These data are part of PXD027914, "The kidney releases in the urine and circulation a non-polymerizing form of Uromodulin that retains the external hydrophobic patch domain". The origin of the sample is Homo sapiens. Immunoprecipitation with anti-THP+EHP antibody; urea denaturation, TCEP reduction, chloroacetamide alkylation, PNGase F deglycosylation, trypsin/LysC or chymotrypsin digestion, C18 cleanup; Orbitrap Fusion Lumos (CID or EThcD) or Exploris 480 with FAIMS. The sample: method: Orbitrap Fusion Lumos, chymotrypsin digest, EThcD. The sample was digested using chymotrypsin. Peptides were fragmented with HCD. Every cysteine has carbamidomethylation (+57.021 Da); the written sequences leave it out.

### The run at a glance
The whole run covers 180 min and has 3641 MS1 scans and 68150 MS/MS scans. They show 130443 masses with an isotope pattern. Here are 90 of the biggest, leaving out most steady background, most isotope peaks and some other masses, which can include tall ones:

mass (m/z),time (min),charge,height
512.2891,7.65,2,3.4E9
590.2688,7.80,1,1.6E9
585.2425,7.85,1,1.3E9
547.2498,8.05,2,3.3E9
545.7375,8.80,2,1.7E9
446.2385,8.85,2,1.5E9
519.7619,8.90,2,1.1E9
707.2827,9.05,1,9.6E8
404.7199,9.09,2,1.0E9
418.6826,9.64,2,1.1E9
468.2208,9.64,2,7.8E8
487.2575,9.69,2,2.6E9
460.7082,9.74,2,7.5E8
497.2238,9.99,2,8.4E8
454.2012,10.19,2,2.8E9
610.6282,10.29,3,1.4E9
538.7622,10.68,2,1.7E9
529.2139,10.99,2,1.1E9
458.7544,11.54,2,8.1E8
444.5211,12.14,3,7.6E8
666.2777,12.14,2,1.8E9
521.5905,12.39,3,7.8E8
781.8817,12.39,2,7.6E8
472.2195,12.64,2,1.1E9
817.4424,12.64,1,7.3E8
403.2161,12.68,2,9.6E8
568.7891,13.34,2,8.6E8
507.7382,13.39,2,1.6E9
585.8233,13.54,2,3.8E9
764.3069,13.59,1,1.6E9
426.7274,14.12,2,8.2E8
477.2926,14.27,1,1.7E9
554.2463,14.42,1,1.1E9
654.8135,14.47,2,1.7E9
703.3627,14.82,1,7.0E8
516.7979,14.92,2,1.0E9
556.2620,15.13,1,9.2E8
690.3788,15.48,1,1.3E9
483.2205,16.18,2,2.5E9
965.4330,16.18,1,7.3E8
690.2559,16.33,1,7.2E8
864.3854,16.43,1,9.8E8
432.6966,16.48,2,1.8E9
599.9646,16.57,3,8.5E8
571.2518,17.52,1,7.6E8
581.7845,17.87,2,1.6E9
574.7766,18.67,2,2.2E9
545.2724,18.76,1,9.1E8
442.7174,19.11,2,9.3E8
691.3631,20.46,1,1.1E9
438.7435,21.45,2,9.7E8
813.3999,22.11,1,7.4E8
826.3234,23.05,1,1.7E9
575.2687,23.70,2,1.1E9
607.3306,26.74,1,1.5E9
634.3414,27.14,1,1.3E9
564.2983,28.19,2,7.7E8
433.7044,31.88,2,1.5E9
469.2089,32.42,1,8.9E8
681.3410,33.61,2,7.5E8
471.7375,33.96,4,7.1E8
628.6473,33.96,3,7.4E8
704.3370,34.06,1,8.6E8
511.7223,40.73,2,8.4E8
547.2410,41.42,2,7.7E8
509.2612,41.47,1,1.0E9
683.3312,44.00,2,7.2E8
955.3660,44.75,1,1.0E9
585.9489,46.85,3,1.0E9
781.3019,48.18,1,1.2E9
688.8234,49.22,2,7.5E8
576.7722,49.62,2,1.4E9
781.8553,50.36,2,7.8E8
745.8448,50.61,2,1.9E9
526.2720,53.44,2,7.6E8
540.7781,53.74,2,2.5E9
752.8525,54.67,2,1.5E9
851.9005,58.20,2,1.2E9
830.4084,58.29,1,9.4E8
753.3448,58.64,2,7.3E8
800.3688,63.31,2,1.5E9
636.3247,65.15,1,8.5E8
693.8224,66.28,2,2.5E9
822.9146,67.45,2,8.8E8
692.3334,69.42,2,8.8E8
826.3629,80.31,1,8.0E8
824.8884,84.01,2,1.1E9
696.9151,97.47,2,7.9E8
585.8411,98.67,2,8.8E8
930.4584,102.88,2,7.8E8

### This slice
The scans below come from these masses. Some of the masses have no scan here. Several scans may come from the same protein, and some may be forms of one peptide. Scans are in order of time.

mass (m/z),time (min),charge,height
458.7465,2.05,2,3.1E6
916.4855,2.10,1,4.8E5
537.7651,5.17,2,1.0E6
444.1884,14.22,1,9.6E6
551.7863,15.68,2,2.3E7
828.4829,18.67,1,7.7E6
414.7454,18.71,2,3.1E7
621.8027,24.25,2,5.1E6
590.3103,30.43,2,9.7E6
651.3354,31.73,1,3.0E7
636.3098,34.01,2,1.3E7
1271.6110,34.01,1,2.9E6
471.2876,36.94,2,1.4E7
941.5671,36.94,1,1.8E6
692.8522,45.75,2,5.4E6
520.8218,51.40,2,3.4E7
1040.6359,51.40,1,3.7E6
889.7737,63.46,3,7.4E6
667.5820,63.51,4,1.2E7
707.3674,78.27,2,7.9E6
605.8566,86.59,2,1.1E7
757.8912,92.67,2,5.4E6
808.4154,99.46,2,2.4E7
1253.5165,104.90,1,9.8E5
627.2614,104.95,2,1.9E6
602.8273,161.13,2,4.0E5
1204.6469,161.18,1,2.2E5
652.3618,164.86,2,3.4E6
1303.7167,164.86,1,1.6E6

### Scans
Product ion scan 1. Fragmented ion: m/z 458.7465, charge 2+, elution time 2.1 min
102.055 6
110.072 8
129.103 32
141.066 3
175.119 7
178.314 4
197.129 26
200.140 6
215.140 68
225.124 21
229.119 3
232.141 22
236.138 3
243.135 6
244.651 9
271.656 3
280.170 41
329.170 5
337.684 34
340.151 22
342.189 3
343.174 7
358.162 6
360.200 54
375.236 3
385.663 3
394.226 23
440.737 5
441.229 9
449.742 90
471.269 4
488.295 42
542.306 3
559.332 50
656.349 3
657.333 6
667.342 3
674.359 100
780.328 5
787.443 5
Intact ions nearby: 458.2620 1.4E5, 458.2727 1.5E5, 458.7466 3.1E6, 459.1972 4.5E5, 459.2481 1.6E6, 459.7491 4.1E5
Interpreted peaks: 175.119 [y1 +R]; 232.141 [y2 +G]; 360.200 [y3 +Q]; 488.295 [y4 +K]; 244.651 [y4++]; 559.332 [y5 +A]; 280.170 [y5++]; 674.359 [y6 +D]; 337.684 [y6++]; 787.443 [y7 +L]; 394.226 [y7++]; 243.135 [b2 +EL]; 358.162 [b3 +D]; 342.189 [y3-H2O]; 471.269 [y4-NH3]; 236.138 [y4-NH3++]; 542.306 [y5-NH3]; 271.656 [y5-NH3++]; 656.349 [y6-H2O]; 657.333 [y6-NH3]; 329.170 [y6-NH3++]; 225.124 [b2-H2O]; 340.151 [b3-H2O]; 667.342 [b6-H2O]; 102.055 [a1]; 215.140 [a2]; 449.742 [p-H2O++]; 200.140 [internal AK]; 229.119 [internal LD]
Candidates, best first:
* ELDAKQGR, 99%
Source protein: Acid ceramidase (ASAH1, Q13510)

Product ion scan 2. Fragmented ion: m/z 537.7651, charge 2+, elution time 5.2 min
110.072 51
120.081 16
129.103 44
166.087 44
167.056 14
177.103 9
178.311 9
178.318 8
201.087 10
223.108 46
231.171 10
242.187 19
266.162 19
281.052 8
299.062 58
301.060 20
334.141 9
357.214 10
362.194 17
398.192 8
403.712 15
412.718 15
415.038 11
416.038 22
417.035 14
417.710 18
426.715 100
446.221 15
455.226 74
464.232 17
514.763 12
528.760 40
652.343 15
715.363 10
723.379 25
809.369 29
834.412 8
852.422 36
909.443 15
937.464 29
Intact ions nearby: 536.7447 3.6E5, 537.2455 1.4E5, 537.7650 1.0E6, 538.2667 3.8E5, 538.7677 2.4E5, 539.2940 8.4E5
Interpreted peaks: 166.087 [y1 +F]; 223.108 [y2 +G]; 809.369 [y7]; 937.464 [y8 +K]; 266.162 [b2 +HK]; 652.343 [b5 +KEE]; 723.379 [b6 +A]; 362.194 [b6++]; 852.422 [b7 +E]; 426.715 [b7++]; 909.443 [b8 +G]; 455.226 [b8++]; 334.141 [y3-H2O]; 834.412 [b7-H2O]; 417.710 [b7-H2O++]; 446.221 [b8-H2O++]; 528.760 [p-H2O++]; 201.087 [internal EA]; 110.072 [H immonium]; 120.081 [F immonium]
Candidates, best first:
* HKKEEAEGF, 99%
Source protein: CD160 antigen (CD160, O95971)

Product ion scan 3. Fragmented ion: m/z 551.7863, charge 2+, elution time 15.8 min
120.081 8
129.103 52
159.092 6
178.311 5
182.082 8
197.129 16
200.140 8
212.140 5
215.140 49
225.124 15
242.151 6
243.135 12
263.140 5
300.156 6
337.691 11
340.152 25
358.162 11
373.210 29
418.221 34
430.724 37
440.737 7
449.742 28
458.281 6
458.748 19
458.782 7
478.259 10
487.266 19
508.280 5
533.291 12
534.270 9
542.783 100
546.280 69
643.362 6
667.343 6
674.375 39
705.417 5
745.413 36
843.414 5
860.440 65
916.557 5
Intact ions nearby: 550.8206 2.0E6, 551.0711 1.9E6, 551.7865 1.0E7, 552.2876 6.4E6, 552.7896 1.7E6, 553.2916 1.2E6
Against scan 1, this peptide measures about 186.08 Da heavier. Recurring here: scan 1's b2 and b3. Moved by the same mass, divided by the ion's charge: scan 1's y2 to 418.221 (y3 here), y3 to 546.280 (y4 here), y4 to 674.375 (y5 here), y4++ to 337.691 (y5++ here), y5 to 745.413 (y6 here).
Interpreted peaks: 418.221 [y3 +GRW]; 546.280 [y4 +Q]; 674.375 [y5 +K]; 337.691 [y5++]; 745.413 [y6 +A]; 373.210 [y6++]; 860.440 [y7 +D]; 430.724 [y7++]; 487.266 [y8++ +L]; 243.135 [b2 +EL]; 358.162 [b3 +D]; 449.742 [b8++]; 843.414 [y7-NH3]; 478.259 [y8-H2O++]; 225.124 [b2-H2O]; 340.152 [b3-H2O]; 667.343 [b6-H2O]; 440.737 [b8-H2O++]; 215.140 [a2]; 542.783 [p-H2O++]; 200.140 [internal AK]; 300.156 [internal LDA]; 159.092 [W immonium]
Candidates, best first:
* ELDAKQGRW, 99%
Source protein: Acid ceramidase (ASAH1, Q13510)

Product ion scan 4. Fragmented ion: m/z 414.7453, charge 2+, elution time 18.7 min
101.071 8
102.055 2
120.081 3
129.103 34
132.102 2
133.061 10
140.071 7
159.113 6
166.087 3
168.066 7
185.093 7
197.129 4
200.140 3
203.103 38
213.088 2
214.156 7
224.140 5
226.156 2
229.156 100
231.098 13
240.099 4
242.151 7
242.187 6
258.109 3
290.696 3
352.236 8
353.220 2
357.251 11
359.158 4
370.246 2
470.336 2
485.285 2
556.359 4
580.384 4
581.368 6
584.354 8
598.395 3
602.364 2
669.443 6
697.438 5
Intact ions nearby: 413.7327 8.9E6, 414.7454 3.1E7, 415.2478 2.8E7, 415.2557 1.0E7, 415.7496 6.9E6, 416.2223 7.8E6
Interpreted peaks: 132.102 [y1 +L]; 229.156 [y2 +P]; 357.251 [y3 +K]; 470.336 [y4 +L]; 598.395 [y5 +Q]; 231.098 [b2 +TE]; 359.158 [b3 +Q]; 581.368 [y5-NH3]; 213.088 [b2-H2O]; 203.103 [a2]; 214.156 [internal QL-CO]; 226.156 [internal KP]; 240.099 [internal EQ-H2O]; 242.151 [internal QL]; 242.187 [internal LK]; 258.109 [internal EQ]; 370.246 [internal QLK]; 101.071 [Q immonium]; 102.055 [E immonium]
Candidates, best first:
* TEQLKPL, 99%
Source protein: Acid ceramidase (ASAH1, Q13510) (or a close relative)

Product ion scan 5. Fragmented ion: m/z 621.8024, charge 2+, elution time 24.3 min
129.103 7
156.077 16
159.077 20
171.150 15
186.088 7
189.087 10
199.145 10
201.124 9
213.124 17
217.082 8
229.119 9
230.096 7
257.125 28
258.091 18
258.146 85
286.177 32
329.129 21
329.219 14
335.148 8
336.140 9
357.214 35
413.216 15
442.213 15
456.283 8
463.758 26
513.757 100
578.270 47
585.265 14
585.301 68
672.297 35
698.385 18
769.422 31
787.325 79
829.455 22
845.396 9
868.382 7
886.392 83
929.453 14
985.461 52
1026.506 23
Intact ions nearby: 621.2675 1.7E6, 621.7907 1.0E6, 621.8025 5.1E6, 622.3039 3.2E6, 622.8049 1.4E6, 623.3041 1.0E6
Interpreted peaks: 156.077 [y1 +H]; 257.125 [y2 +T]; 413.216 [y4 +GV]; 585.265 [y6 +GD]; 672.297 [y7 +S]; 787.325 [y8 +D]; 886.392 [y9 +V]; 985.461 [y10 +V]; 159.077 [b2 +TG]; 258.146 [b3 +V]; 357.214 [b4 +V]; 456.283 [b5 +V]; 868.382 [y9-H2O]; 329.219 [a4]; 171.150 [internal VV-CO]; 199.145 [internal VV]; 201.124 [internal VT]
Candidates, best first:
* TGVVVDSGDGVTH, 99%
Source protein: Actin-related protein 2 (ACTR2, P61160)

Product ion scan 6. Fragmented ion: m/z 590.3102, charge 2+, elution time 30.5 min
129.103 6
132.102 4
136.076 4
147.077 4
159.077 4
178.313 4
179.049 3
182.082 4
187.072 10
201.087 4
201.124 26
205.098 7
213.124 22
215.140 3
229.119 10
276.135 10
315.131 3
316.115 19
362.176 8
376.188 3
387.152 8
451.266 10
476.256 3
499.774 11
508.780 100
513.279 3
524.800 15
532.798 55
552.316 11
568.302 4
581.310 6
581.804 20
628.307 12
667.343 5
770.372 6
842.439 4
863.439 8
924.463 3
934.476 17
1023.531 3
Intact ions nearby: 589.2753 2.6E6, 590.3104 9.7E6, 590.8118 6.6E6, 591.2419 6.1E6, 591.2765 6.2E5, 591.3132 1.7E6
Interpreted peaks: 182.082 [y1 +Y]; 552.316 [y4 +ITR]; 667.343 [y5 +D]; 476.256 [y8++ +AGR]; 532.798 [y9++ +I]; 229.119 [b2 +DI]; 513.279 [b5 +AGR]; 628.307 [b6 +D]; 842.439 [b8 +IT]; 499.774 [b9++ +R]; 863.439 [y7-NH3]; 934.476 [y8-NH3]; 201.124 [a2]; 581.310 [p-H2O++]; 581.804 [p-NH3++]; 215.140 [internal IT]; 136.076 [Y immonium]
Candidates, best first:
* DIAGRDITRY, 99%
Source protein: Actin-related protein 2 (ACTR2, P61160)

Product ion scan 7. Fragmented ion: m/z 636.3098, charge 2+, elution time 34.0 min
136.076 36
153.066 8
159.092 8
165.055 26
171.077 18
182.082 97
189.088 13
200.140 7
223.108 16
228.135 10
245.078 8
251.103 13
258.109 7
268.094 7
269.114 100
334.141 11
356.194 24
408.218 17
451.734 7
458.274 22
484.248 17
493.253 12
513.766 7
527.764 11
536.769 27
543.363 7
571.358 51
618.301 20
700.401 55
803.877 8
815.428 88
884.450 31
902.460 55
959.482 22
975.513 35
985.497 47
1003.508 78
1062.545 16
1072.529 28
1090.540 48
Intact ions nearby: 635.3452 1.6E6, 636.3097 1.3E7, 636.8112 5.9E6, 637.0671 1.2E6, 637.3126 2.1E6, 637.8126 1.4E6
Interpreted peaks: 182.082 [y1 +Y]; 269.114 [y2 +S]; 458.274 [b4]; 571.358 [b5 +L]; 700.401 [b6 +E]; 815.428 [b7 +N(deam)]; 408.218 [b7++]; 902.460 [b8 +S]; 451.734 [b8++]; 1003.508 [b9 +T]; 1090.540 [b10 +S]; 251.103 [y2-H2O]; 884.450 [b8-H2O]; 985.497 [b9-H2O]; 493.253 [b9-H2O++]; 1072.529 [b10-H2O]; 536.769 [b10-H2O++]; 543.363 [a5]; 975.513 [a9]; 1062.545 [a10]; 171.077 [internal ST-H2O]; 189.088 [internal ST]; 245.078 [internal EN(deam)]; 136.076 [Y immonium]
Candidates, best first:
* TRTVLEN(deam)STSY, 99%
Source protein: Acid ceramidase (ASAH1, Q13510)

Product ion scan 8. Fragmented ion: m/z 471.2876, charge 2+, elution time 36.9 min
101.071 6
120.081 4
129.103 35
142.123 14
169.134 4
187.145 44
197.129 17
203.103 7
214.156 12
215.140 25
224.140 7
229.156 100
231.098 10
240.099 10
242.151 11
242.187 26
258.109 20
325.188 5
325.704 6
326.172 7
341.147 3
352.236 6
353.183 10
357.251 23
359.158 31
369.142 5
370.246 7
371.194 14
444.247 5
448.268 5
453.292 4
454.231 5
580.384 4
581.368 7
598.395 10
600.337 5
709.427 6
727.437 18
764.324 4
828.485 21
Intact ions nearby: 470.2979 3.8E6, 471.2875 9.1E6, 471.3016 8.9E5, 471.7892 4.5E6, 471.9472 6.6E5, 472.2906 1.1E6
Against scan 4, the neutral mass is about 113.08 Da heavier. Shared peaks include scan 4's y2, y3 and y5.
Interpreted peaks: 229.156 [y2 +PL]; 357.251 [y3 +K]; 598.395 [y5 +QL]; 727.437 [y6 +E]; 828.485 [y7 +T]; 215.140 [b2 +IT]; 581.368 [y5-NH3]; 709.427 [y6-H2O]; 197.129 [b2-H2O]; 326.172 [b3-H2O]; 454.231 [b4-H2O]; 187.145 [a2]; 203.103 [internal TE-CO]; 214.156 [internal QL-CO]; 231.098 [internal TE]; 240.099 [internal EQ-H2O]; 242.151 [internal QL]; 242.187 [internal LK]; 258.109 [internal EQ]; 341.147 [internal TEQ-H2O]; 353.183 [internal EQL-H2O]; 359.158 [internal TEQ]; 370.246 [internal QLK]; 371.194 [internal EQL]; 101.071 [Q immonium]
Candidates, best first:
* ITEQLKPL, 99%
Source protein: Acid ceramidase (ASAH1, Q13510) (or a close relative)

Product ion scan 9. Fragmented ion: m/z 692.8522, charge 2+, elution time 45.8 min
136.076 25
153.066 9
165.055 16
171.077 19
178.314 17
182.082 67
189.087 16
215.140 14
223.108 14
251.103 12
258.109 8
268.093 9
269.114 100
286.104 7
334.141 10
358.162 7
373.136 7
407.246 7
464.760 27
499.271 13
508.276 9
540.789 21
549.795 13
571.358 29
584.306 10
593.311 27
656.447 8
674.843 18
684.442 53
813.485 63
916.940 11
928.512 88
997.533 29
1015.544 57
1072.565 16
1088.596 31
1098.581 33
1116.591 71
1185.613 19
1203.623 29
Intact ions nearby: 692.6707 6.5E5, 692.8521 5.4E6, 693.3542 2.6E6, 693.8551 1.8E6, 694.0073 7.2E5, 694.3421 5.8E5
Against scan 7, this peptide measures about 113.08 Da heavier. The peaks in common include scan 7's y1 and y2. Moved by the same mass, divided by the ion's charge: that scan's b4 to 571.358 (b5 here), b5 to 684.442 (b6 here), b6 to 813.485 (b7 here), b7 to 928.512 (b8 here), b7++ to 464.760 (b8++ here).
Interpreted peaks: 182.082 [y1 +Y]; 269.114 [y2 +S]; 215.140 [b2 +LT]; 571.358 [b5 +RTV]; 684.442 [b6 +L]; 813.485 [b7 +E]; 407.246 [b7++]; 928.512 [b8 +N(deam)]; 464.760 [b8++]; 1015.544 [b9 +S]; 508.276 [b9++]; 1116.591 [b10 +T]; 1203.623 [b11 +S]; 251.103 [y2-H2O]; 997.533 [b9-H2O]; 499.271 [b9-H2O++]; 1098.581 [b10-H2O]; 549.795 [b10-H2O++]; 1185.613 [b11-H2O]; 593.311 [b11-H2O++]; 656.447 [a6]; 1088.596 [a10]; 171.077 [internal ST-H2O]; 189.087 [internal ST]; 358.162 [internal LEN(deam)]; 136.076 [Y immonium]
Candidates, best first:
* LTRTVLEN(deam)STSY, 99%
Source protein: Acid ceramidase (ASAH1, Q13510)

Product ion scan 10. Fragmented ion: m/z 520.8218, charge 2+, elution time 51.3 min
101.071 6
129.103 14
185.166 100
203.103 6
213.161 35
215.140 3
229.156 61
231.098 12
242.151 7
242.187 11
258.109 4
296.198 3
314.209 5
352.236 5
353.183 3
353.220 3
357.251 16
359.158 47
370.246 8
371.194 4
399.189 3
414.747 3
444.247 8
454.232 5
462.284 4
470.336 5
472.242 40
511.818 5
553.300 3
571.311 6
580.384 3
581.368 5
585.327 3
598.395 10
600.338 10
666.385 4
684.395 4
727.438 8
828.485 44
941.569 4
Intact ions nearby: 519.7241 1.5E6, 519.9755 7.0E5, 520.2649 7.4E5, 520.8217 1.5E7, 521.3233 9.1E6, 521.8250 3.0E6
Against scan 8, this peptide measures about 99.07 Da heavier. Recurring here: that scan's y2, y3, y5, y6 and y7. Shifted by that mass: scan 8's b2 to 314.209 (b3 here).
Interpreted peaks: 229.156 [y2 +PL]; 357.251 [y3 +K]; 470.336 [y4 +L]; 598.395 [y5 +Q]; 727.438 [y6 +E]; 828.485 [y7 +T]; 414.747 [y7++]; 941.569 [y8 +I]; 213.161 [b2 +VI]; 314.209 [b3 +T]; 571.311 [b5 +EQ]; 684.395 [b6 +L]; 581.368 [y5-NH3]; 462.284 [y8-H2O++]; 296.198 [b3-H2O]; 553.300 [b5-H2O]; 666.385 [b6-H2O]; 185.166 [a2]; 511.818 [p-H2O++]; 203.103 [internal TE-CO]; 215.140 [internal IT]; 231.098 [internal TE]; 242.151 [internal QL]; 242.187 [internal LK]; 258.109 [internal EQ]; 353.183 [internal EQL-H2O]; 359.158 [internal TEQ]; 370.246 [internal QLK]; 371.194 [internal EQL]; 472.242 [internal ITEQ]; 101.071 [Q immonium]
Candidates, best first:
* VITEQLKPL, 99%
Source protein: Acid ceramidase (ASAH1, Q13510)

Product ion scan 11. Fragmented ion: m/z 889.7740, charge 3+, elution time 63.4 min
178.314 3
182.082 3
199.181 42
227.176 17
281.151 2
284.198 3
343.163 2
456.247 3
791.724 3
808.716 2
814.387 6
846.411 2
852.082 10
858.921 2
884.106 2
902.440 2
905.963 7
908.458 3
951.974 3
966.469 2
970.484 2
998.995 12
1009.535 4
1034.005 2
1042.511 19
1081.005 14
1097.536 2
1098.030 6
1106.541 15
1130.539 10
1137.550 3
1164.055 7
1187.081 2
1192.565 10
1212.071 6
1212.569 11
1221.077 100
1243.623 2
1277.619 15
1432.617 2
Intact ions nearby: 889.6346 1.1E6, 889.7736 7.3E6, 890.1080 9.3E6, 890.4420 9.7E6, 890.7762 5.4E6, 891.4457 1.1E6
Interpreted peaks: 182.082 [y1 +Y]; 281.151 [y2 +V]; 1009.535 [y8]; 905.963 [y15++]; 970.484 [y16++ +E]; 998.995 [y17++ +G]; 1042.511 [y18++ +S]; 1106.541 [y19++ +Q]; 1164.055 [y20++ +N(deam)]; 1192.565 [y21++ +G]; 1221.077 [y22++ +G]; 814.387 [y22+++]; 1277.619 [y23++ +L]; 852.082 [y23+++]; 227.176 [b2 +IL]; 284.198 [b3 +G]; 456.247 [b5 +GN(deam)]; 1243.623 [b23++]; 1034.005 [y18-NH3++]; 1097.536 [y19-H2O++]; 1098.030 [y19-NH3++]; 1212.071 [y22-H2O++]; 1212.569 [y22-NH3++]; 199.181 [a2]; 884.106 [p-NH3+++]; 343.163 [internal LGGN(deam)]
Candidates, best first:
* ILGGN(deam)QSGEGCVITRDRKESLDVY, 99%
Source protein: Acid ceramidase (ASAH1, Q13510)

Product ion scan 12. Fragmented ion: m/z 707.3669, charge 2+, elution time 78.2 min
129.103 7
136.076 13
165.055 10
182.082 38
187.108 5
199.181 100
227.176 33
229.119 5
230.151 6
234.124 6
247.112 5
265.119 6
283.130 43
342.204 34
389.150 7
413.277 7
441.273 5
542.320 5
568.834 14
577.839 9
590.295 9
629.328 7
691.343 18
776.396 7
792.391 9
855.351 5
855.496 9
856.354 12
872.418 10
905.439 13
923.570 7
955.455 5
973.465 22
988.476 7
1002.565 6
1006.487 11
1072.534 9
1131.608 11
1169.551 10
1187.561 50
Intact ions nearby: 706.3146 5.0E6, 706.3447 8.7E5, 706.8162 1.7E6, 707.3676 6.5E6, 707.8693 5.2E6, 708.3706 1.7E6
Interpreted peaks: 182.082 [y1 +Y]; 283.130 [y2 +T]; 872.418 [y7]; 973.465 [y8 +T]; 1072.534 [y9 +V]; 1187.561 [y10 +D]; 227.176 [b2 +LI]; 342.204 [b3 +D]; 441.273 [b4 +V]; 542.320 [b5 +T]; 855.496 [b8 +KGQ]; 1002.565 [b9 +F]; 1131.608 [b10 +E]; 265.119 [y2-H2O]; 955.455 [y8-H2O]; 1169.551 [y10-H2O]; 199.181 [a2]; 413.277 [a4]; 229.119 [internal ID]; 230.151 [internal TK]; 136.076 [Y immonium]
Candidates, best first:
* LIDVTKGQFETY, 99%
Source protein: Acid ceramidase (ASAH1, Q13510)

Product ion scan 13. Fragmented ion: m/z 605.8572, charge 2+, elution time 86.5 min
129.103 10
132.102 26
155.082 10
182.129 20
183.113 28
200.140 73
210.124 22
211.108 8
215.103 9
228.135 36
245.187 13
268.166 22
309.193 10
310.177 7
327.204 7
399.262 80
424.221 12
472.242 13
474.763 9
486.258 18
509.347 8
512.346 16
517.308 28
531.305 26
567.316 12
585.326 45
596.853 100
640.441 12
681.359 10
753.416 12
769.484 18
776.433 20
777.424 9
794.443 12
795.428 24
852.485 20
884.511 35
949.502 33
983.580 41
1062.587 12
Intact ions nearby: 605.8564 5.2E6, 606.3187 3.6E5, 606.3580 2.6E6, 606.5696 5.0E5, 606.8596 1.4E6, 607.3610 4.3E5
Interpreted peaks: 132.102 [y1 +L]; 245.187 [y2 +L]; 399.262 [y4 +PG]; 512.346 [y5 +L]; 640.441 [y6 +K]; 769.484 [y7 +E]; 884.511 [y8 +D]; 983.580 [y9 +V]; 228.135 [b2 +QV]; 327.204 [b3 +V]; 210.124 [b2-H2O]; 211.108 [b2-NH3]; 309.193 [b3-H2O]; 310.177 [b3-NH3]; 424.221 [b4-H2O]; 681.359 [b6-H2O]; 794.443 [b7-H2O]; 795.428 [b7-NH3]; 949.502 [b9-NH3]; 474.763 [b9-H2O++]; 1062.587 [b10-NH3]; 531.305 [b10-H2O++]; 200.140 [a2]; 596.853 [p-H2O++]; 155.082 [internal PG]; 215.103 [internal VD]; 268.166 [internal LPG]; 472.242 [internal VDEK]; 486.258 [internal DEKL]
Candidates, best first:
* QVVDEKLPGLL, 99%
Source protein: Acid ceramidase (ASAH1, Q13510)

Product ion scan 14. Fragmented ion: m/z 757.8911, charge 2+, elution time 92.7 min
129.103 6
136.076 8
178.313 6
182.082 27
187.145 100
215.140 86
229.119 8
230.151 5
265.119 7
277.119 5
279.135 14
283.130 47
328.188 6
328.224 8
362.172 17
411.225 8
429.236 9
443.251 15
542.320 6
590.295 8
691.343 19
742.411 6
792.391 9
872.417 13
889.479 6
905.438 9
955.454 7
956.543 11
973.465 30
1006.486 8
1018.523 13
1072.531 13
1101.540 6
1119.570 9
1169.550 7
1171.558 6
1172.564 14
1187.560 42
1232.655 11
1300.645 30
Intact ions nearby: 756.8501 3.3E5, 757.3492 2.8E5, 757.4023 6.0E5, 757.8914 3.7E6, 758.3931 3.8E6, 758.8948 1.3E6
Against scan 12, the neutral mass is about 101.05 Da heavier. Recurring here: scan 12's y1, y2, y7, y8, y9 and y10. Shifted by that mass: scan 12's b2 to 328.224 (b3 here), b3 to 443.251 (b4 here), b4 to 542.320 (b5 here), b8 to 956.543 (b9 here), b10 to 1232.655 (b11 here).
Interpreted peaks: 182.082 [y1 +Y]; 283.130 [y2 +T]; 872.417 [y7]; 973.465 [y8 +T]; 1072.531 [y9 +V]; 1187.560 [y10 +D]; 1300.645 [y11 +I]; 215.140 [b2 +TL]; 328.224 [b3 +I]; 443.251 [b4 +D]; 542.320 [b5 +V]; 956.543 [b9]; 1232.655 [b11 +FE]; 265.119 [y2-H2O]; 955.454 [y8-H2O]; 1169.550 [y10-H2O]; 187.145 [a2]; 229.119 [internal ID]; 230.151 [internal TK]; 277.119 [internal FE]; 328.188 [internal IDV]; 429.236 [internal IDVT]; 136.076 [Y immonium]
Candidates, best first:
* TLIDVTKGQFETY, 99%
Source protein: Acid ceramidase (ASAH1, Q13510)

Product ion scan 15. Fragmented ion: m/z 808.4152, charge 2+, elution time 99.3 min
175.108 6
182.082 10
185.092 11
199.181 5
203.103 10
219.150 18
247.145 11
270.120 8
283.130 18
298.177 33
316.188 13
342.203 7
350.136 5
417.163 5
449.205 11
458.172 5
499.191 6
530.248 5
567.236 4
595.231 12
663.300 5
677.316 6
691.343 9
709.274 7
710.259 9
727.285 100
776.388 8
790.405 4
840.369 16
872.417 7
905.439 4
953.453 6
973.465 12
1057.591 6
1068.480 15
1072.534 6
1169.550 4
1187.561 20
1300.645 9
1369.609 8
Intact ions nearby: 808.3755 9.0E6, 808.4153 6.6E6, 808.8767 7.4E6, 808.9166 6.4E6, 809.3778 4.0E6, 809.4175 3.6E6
Compared with scan 14, the neutral mass is about 101.05 Da heavier. Recurring here: scan 14's y1, y2, y7, y8, y9, y10 and y11. Shifted by that mass: that scan's b2 to 316.188 (b3 here), b9 to 1057.591 (b10 here).
Interpreted peaks: 182.082 [y1 +Y]; 283.130 [y2 +T]; 872.417 [y7]; 973.465 [y8 +T]; 1072.534 [y9 +V]; 1187.561 [y10 +D]; 1300.645 [y11 +I]; 203.103 [b2 +TT]; 316.188 [b3 +L]; 1057.591 [b10]; 1169.550 [y10-H2O]; 185.092 [b2-H2O]; 298.177 [b3-H2O]; 175.108 [a2]; 342.203 [internal LID]
Candidates, best first:
* TTLIDVTKGQFETY, 99%
Source protein: Acid ceramidase (ASAH1, Q13510)

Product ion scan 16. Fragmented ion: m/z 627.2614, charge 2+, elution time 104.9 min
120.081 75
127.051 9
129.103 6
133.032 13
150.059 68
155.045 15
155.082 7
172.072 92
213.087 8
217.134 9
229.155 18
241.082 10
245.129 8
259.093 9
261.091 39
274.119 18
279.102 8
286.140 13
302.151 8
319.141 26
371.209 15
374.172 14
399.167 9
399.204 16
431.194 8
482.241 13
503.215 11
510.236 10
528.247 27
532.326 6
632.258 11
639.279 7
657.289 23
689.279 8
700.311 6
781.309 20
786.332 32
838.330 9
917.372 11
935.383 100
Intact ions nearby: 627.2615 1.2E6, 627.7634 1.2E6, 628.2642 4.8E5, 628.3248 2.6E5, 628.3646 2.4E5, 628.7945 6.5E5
Interpreted peaks: 150.059 [y1 +M]; 279.102 [y2 +E]; 781.309 [y6]; 838.330 [y7 +G]; 935.383 [y8 +P]; 172.072 [b2 +GN]; 319.141 [b3 +F]; 261.091 [y2-H2O]; 917.372 [y8-H2O]; 155.045 [b2-NH3]; 399.167 [b4-NH3]; 700.311 [b7-NH3]; 155.082 [internal PG]; 217.134 [internal FP-CO]; 241.082 [internal EE-H2O]; 245.129 [internal FP]; 259.093 [internal EE]; 302.151 [internal FPG]; 374.172 [internal PFE]; 399.204 [internal FPGP]; 431.194 [internal GPFE]; 503.215 [internal PFEE]; 528.247 [internal PGPFE]; 632.258 [internal PFEEE]; 657.289 [internal PGPFEE]; 120.081 [F immonium]
Candidates, best first:
* GNFPGPFEEEM, 99%
Source protein: Acid ceramidase (ASAH1, Q13510)

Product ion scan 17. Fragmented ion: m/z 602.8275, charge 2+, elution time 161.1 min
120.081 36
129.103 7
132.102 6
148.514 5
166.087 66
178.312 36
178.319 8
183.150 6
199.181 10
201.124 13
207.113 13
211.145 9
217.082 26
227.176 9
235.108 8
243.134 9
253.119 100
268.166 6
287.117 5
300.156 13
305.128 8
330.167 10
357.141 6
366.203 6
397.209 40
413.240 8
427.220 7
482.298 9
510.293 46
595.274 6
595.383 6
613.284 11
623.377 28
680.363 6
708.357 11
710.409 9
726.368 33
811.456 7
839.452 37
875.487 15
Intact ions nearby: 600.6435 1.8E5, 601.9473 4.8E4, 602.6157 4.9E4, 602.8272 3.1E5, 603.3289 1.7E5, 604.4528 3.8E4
Interpreted peaks: 166.087 [y1 +F]; 253.119 [y2 +S]; 366.203 [y3 +I]; 875.487 [y8]; 217.082 [b2 +TD]; 330.167 [b3 +I]; 427.220 [b4 +P]; 726.368 [b7 +LGE]; 839.452 [b8 +I]; 235.108 [y2-H2O]; 708.357 [b7-H2O]; 811.456 [a8]; 183.150 [internal IP-CO]; 199.181 [internal II-CO]; 201.124 [internal IS]; 211.145 [internal IP]; 227.176 [internal II]; 243.134 [internal EI]; 268.166 [internal PLG]; 300.156 [internal LGE]; 397.209 [internal PLGE]; 413.240 [internal LGEI]; 510.293 [internal PLGEI]; 623.377 [internal PLGEII]; 120.081 [F immonium]
Candidates, best first:
* TDIPLGEIISF, 99%
Source protein: Acid ceramidase (ASAH1, Q13510)

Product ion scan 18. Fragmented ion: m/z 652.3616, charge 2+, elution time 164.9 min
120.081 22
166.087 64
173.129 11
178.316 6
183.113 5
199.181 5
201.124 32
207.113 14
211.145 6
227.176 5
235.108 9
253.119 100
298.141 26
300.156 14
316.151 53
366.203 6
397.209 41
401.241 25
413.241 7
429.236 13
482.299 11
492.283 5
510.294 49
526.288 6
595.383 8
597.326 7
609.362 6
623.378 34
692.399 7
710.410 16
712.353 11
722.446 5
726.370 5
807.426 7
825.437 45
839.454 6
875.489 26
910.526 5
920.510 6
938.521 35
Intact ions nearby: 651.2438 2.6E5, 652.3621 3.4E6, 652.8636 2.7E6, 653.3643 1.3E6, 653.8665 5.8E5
Compared with scan 17, the neutral mass is about 99.07 Da heavier. Recurring here: scan 17's y1, y2, y3 and y8. Moved by the same mass: scan 17's b2 to 316.151 (b3 here), b3 to 429.236 (b4 here), b4 to 526.288 (b5 here), b7 to 825.437 (b8 here), b8 to 938.521 (b9 here).
Interpreted peaks: 166.087 [y1 +F]; 253.119 [y2 +S]; 366.203 [y3 +I]; 875.489 [y8]; 201.124 [b2 +VT]; 316.151 [b3 +D]; 429.236 [b4 +I]; 526.288 [b5 +P]; 825.437 [b8 +LGE]; 938.521 [b9 +I]; 235.108 [y2-H2O]; 183.113 [b2-H2O]; 298.141 [b3-H2O]; 807.426 [b8-H2O]; 920.510 [b9-H2O]; 173.129 [a2]; 401.241 [a4]; 910.526 [a9]; 199.181 [internal II-CO]; 211.145 [internal IP]; 227.176 [internal II]; 300.156 [internal LGE]; 397.209 [internal PLGE]; 413.241 [internal LGEI]; 510.294 [internal PLGEI]; 623.378 [internal PLGEII]; 120.081 [F immonium]
Candidates, best first:
* VTDIPLGEIISF, 99%
Source protein: Acid ceramidase (ASAH1, Q13510)

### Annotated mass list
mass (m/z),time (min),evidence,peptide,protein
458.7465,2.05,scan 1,ELDAKQGR,ASAH1
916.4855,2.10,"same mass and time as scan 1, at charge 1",ELDAKQGR,ASAH1
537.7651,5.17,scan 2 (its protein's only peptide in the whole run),HKKEEAEGF,CD160 (rests on one peptide)
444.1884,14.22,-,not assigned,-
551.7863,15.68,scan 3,ELDAKQGRW,ASAH1
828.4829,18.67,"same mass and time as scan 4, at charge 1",TEQLKPL,ASAH1 (or a close relative)
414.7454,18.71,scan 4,TEQLKPL,ASAH1 (or a close relative)
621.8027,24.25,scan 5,TGVVVDSGDGVTH,ACTR2
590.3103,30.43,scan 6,DIAGRDITRY,ACTR2
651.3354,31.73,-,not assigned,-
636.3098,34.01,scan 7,TRTVLEN(deam)STSY,ASAH1
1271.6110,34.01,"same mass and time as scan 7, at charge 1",TRTVLEN(deam)STSY,ASAH1
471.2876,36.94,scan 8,ITEQLKPL,ASAH1 (or a close relative)
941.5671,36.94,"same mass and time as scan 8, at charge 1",ITEQLKPL,ASAH1 (or a close relative)
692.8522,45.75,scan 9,LTRTVLEN(deam)STSY,ASAH1
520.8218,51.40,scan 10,VITEQLKPL,ASAH1
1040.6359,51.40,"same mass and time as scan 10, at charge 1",VITEQLKPL,ASAH1
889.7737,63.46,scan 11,ILGGN(deam)QSGEGCVITRDRKESLDVY,ASAH1
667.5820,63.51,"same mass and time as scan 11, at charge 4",ILGGN(deam)QSGEGCVITRDRKESLDVY,ASAH1
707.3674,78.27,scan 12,LIDVTKGQFETY,ASAH1
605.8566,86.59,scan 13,QVVDEKLPGLL,ASAH1
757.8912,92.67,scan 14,TLIDVTKGQFETY,ASAH1
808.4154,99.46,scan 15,TTLIDVTKGQFETY,ASAH1
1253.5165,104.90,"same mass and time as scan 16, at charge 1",GNFPGPFEEEM,ASAH1
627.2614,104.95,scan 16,GNFPGPFEEEM,ASAH1
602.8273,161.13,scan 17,TDIPLGEIISF,ASAH1
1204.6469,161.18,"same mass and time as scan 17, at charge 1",TDIPLGEIISF,ASAH1
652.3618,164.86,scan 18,VTDIPLGEIISF,ASAH1
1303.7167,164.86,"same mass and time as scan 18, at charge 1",VTDIPLGEIISF,ASAH1

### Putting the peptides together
- Scans 1, 3, 4, 7, 8, 9, 10, 11, 12, 13, 14, 15, 16, 17 and 18: 15 peptides of Acid ceramidase (ASAH1, Q13510). These scans cover residues 95-116, 122-133, 177-185, 252-263, 282-314 and 371-384 of its 395 residues. 2 of the peptides could also come from a close relative.
- Scans 5 and 6: 2 peptides of Actin-related protein 2 (ACTR2, P61160). These scans cover residues 153-165 and 183-192 of its 394 residues.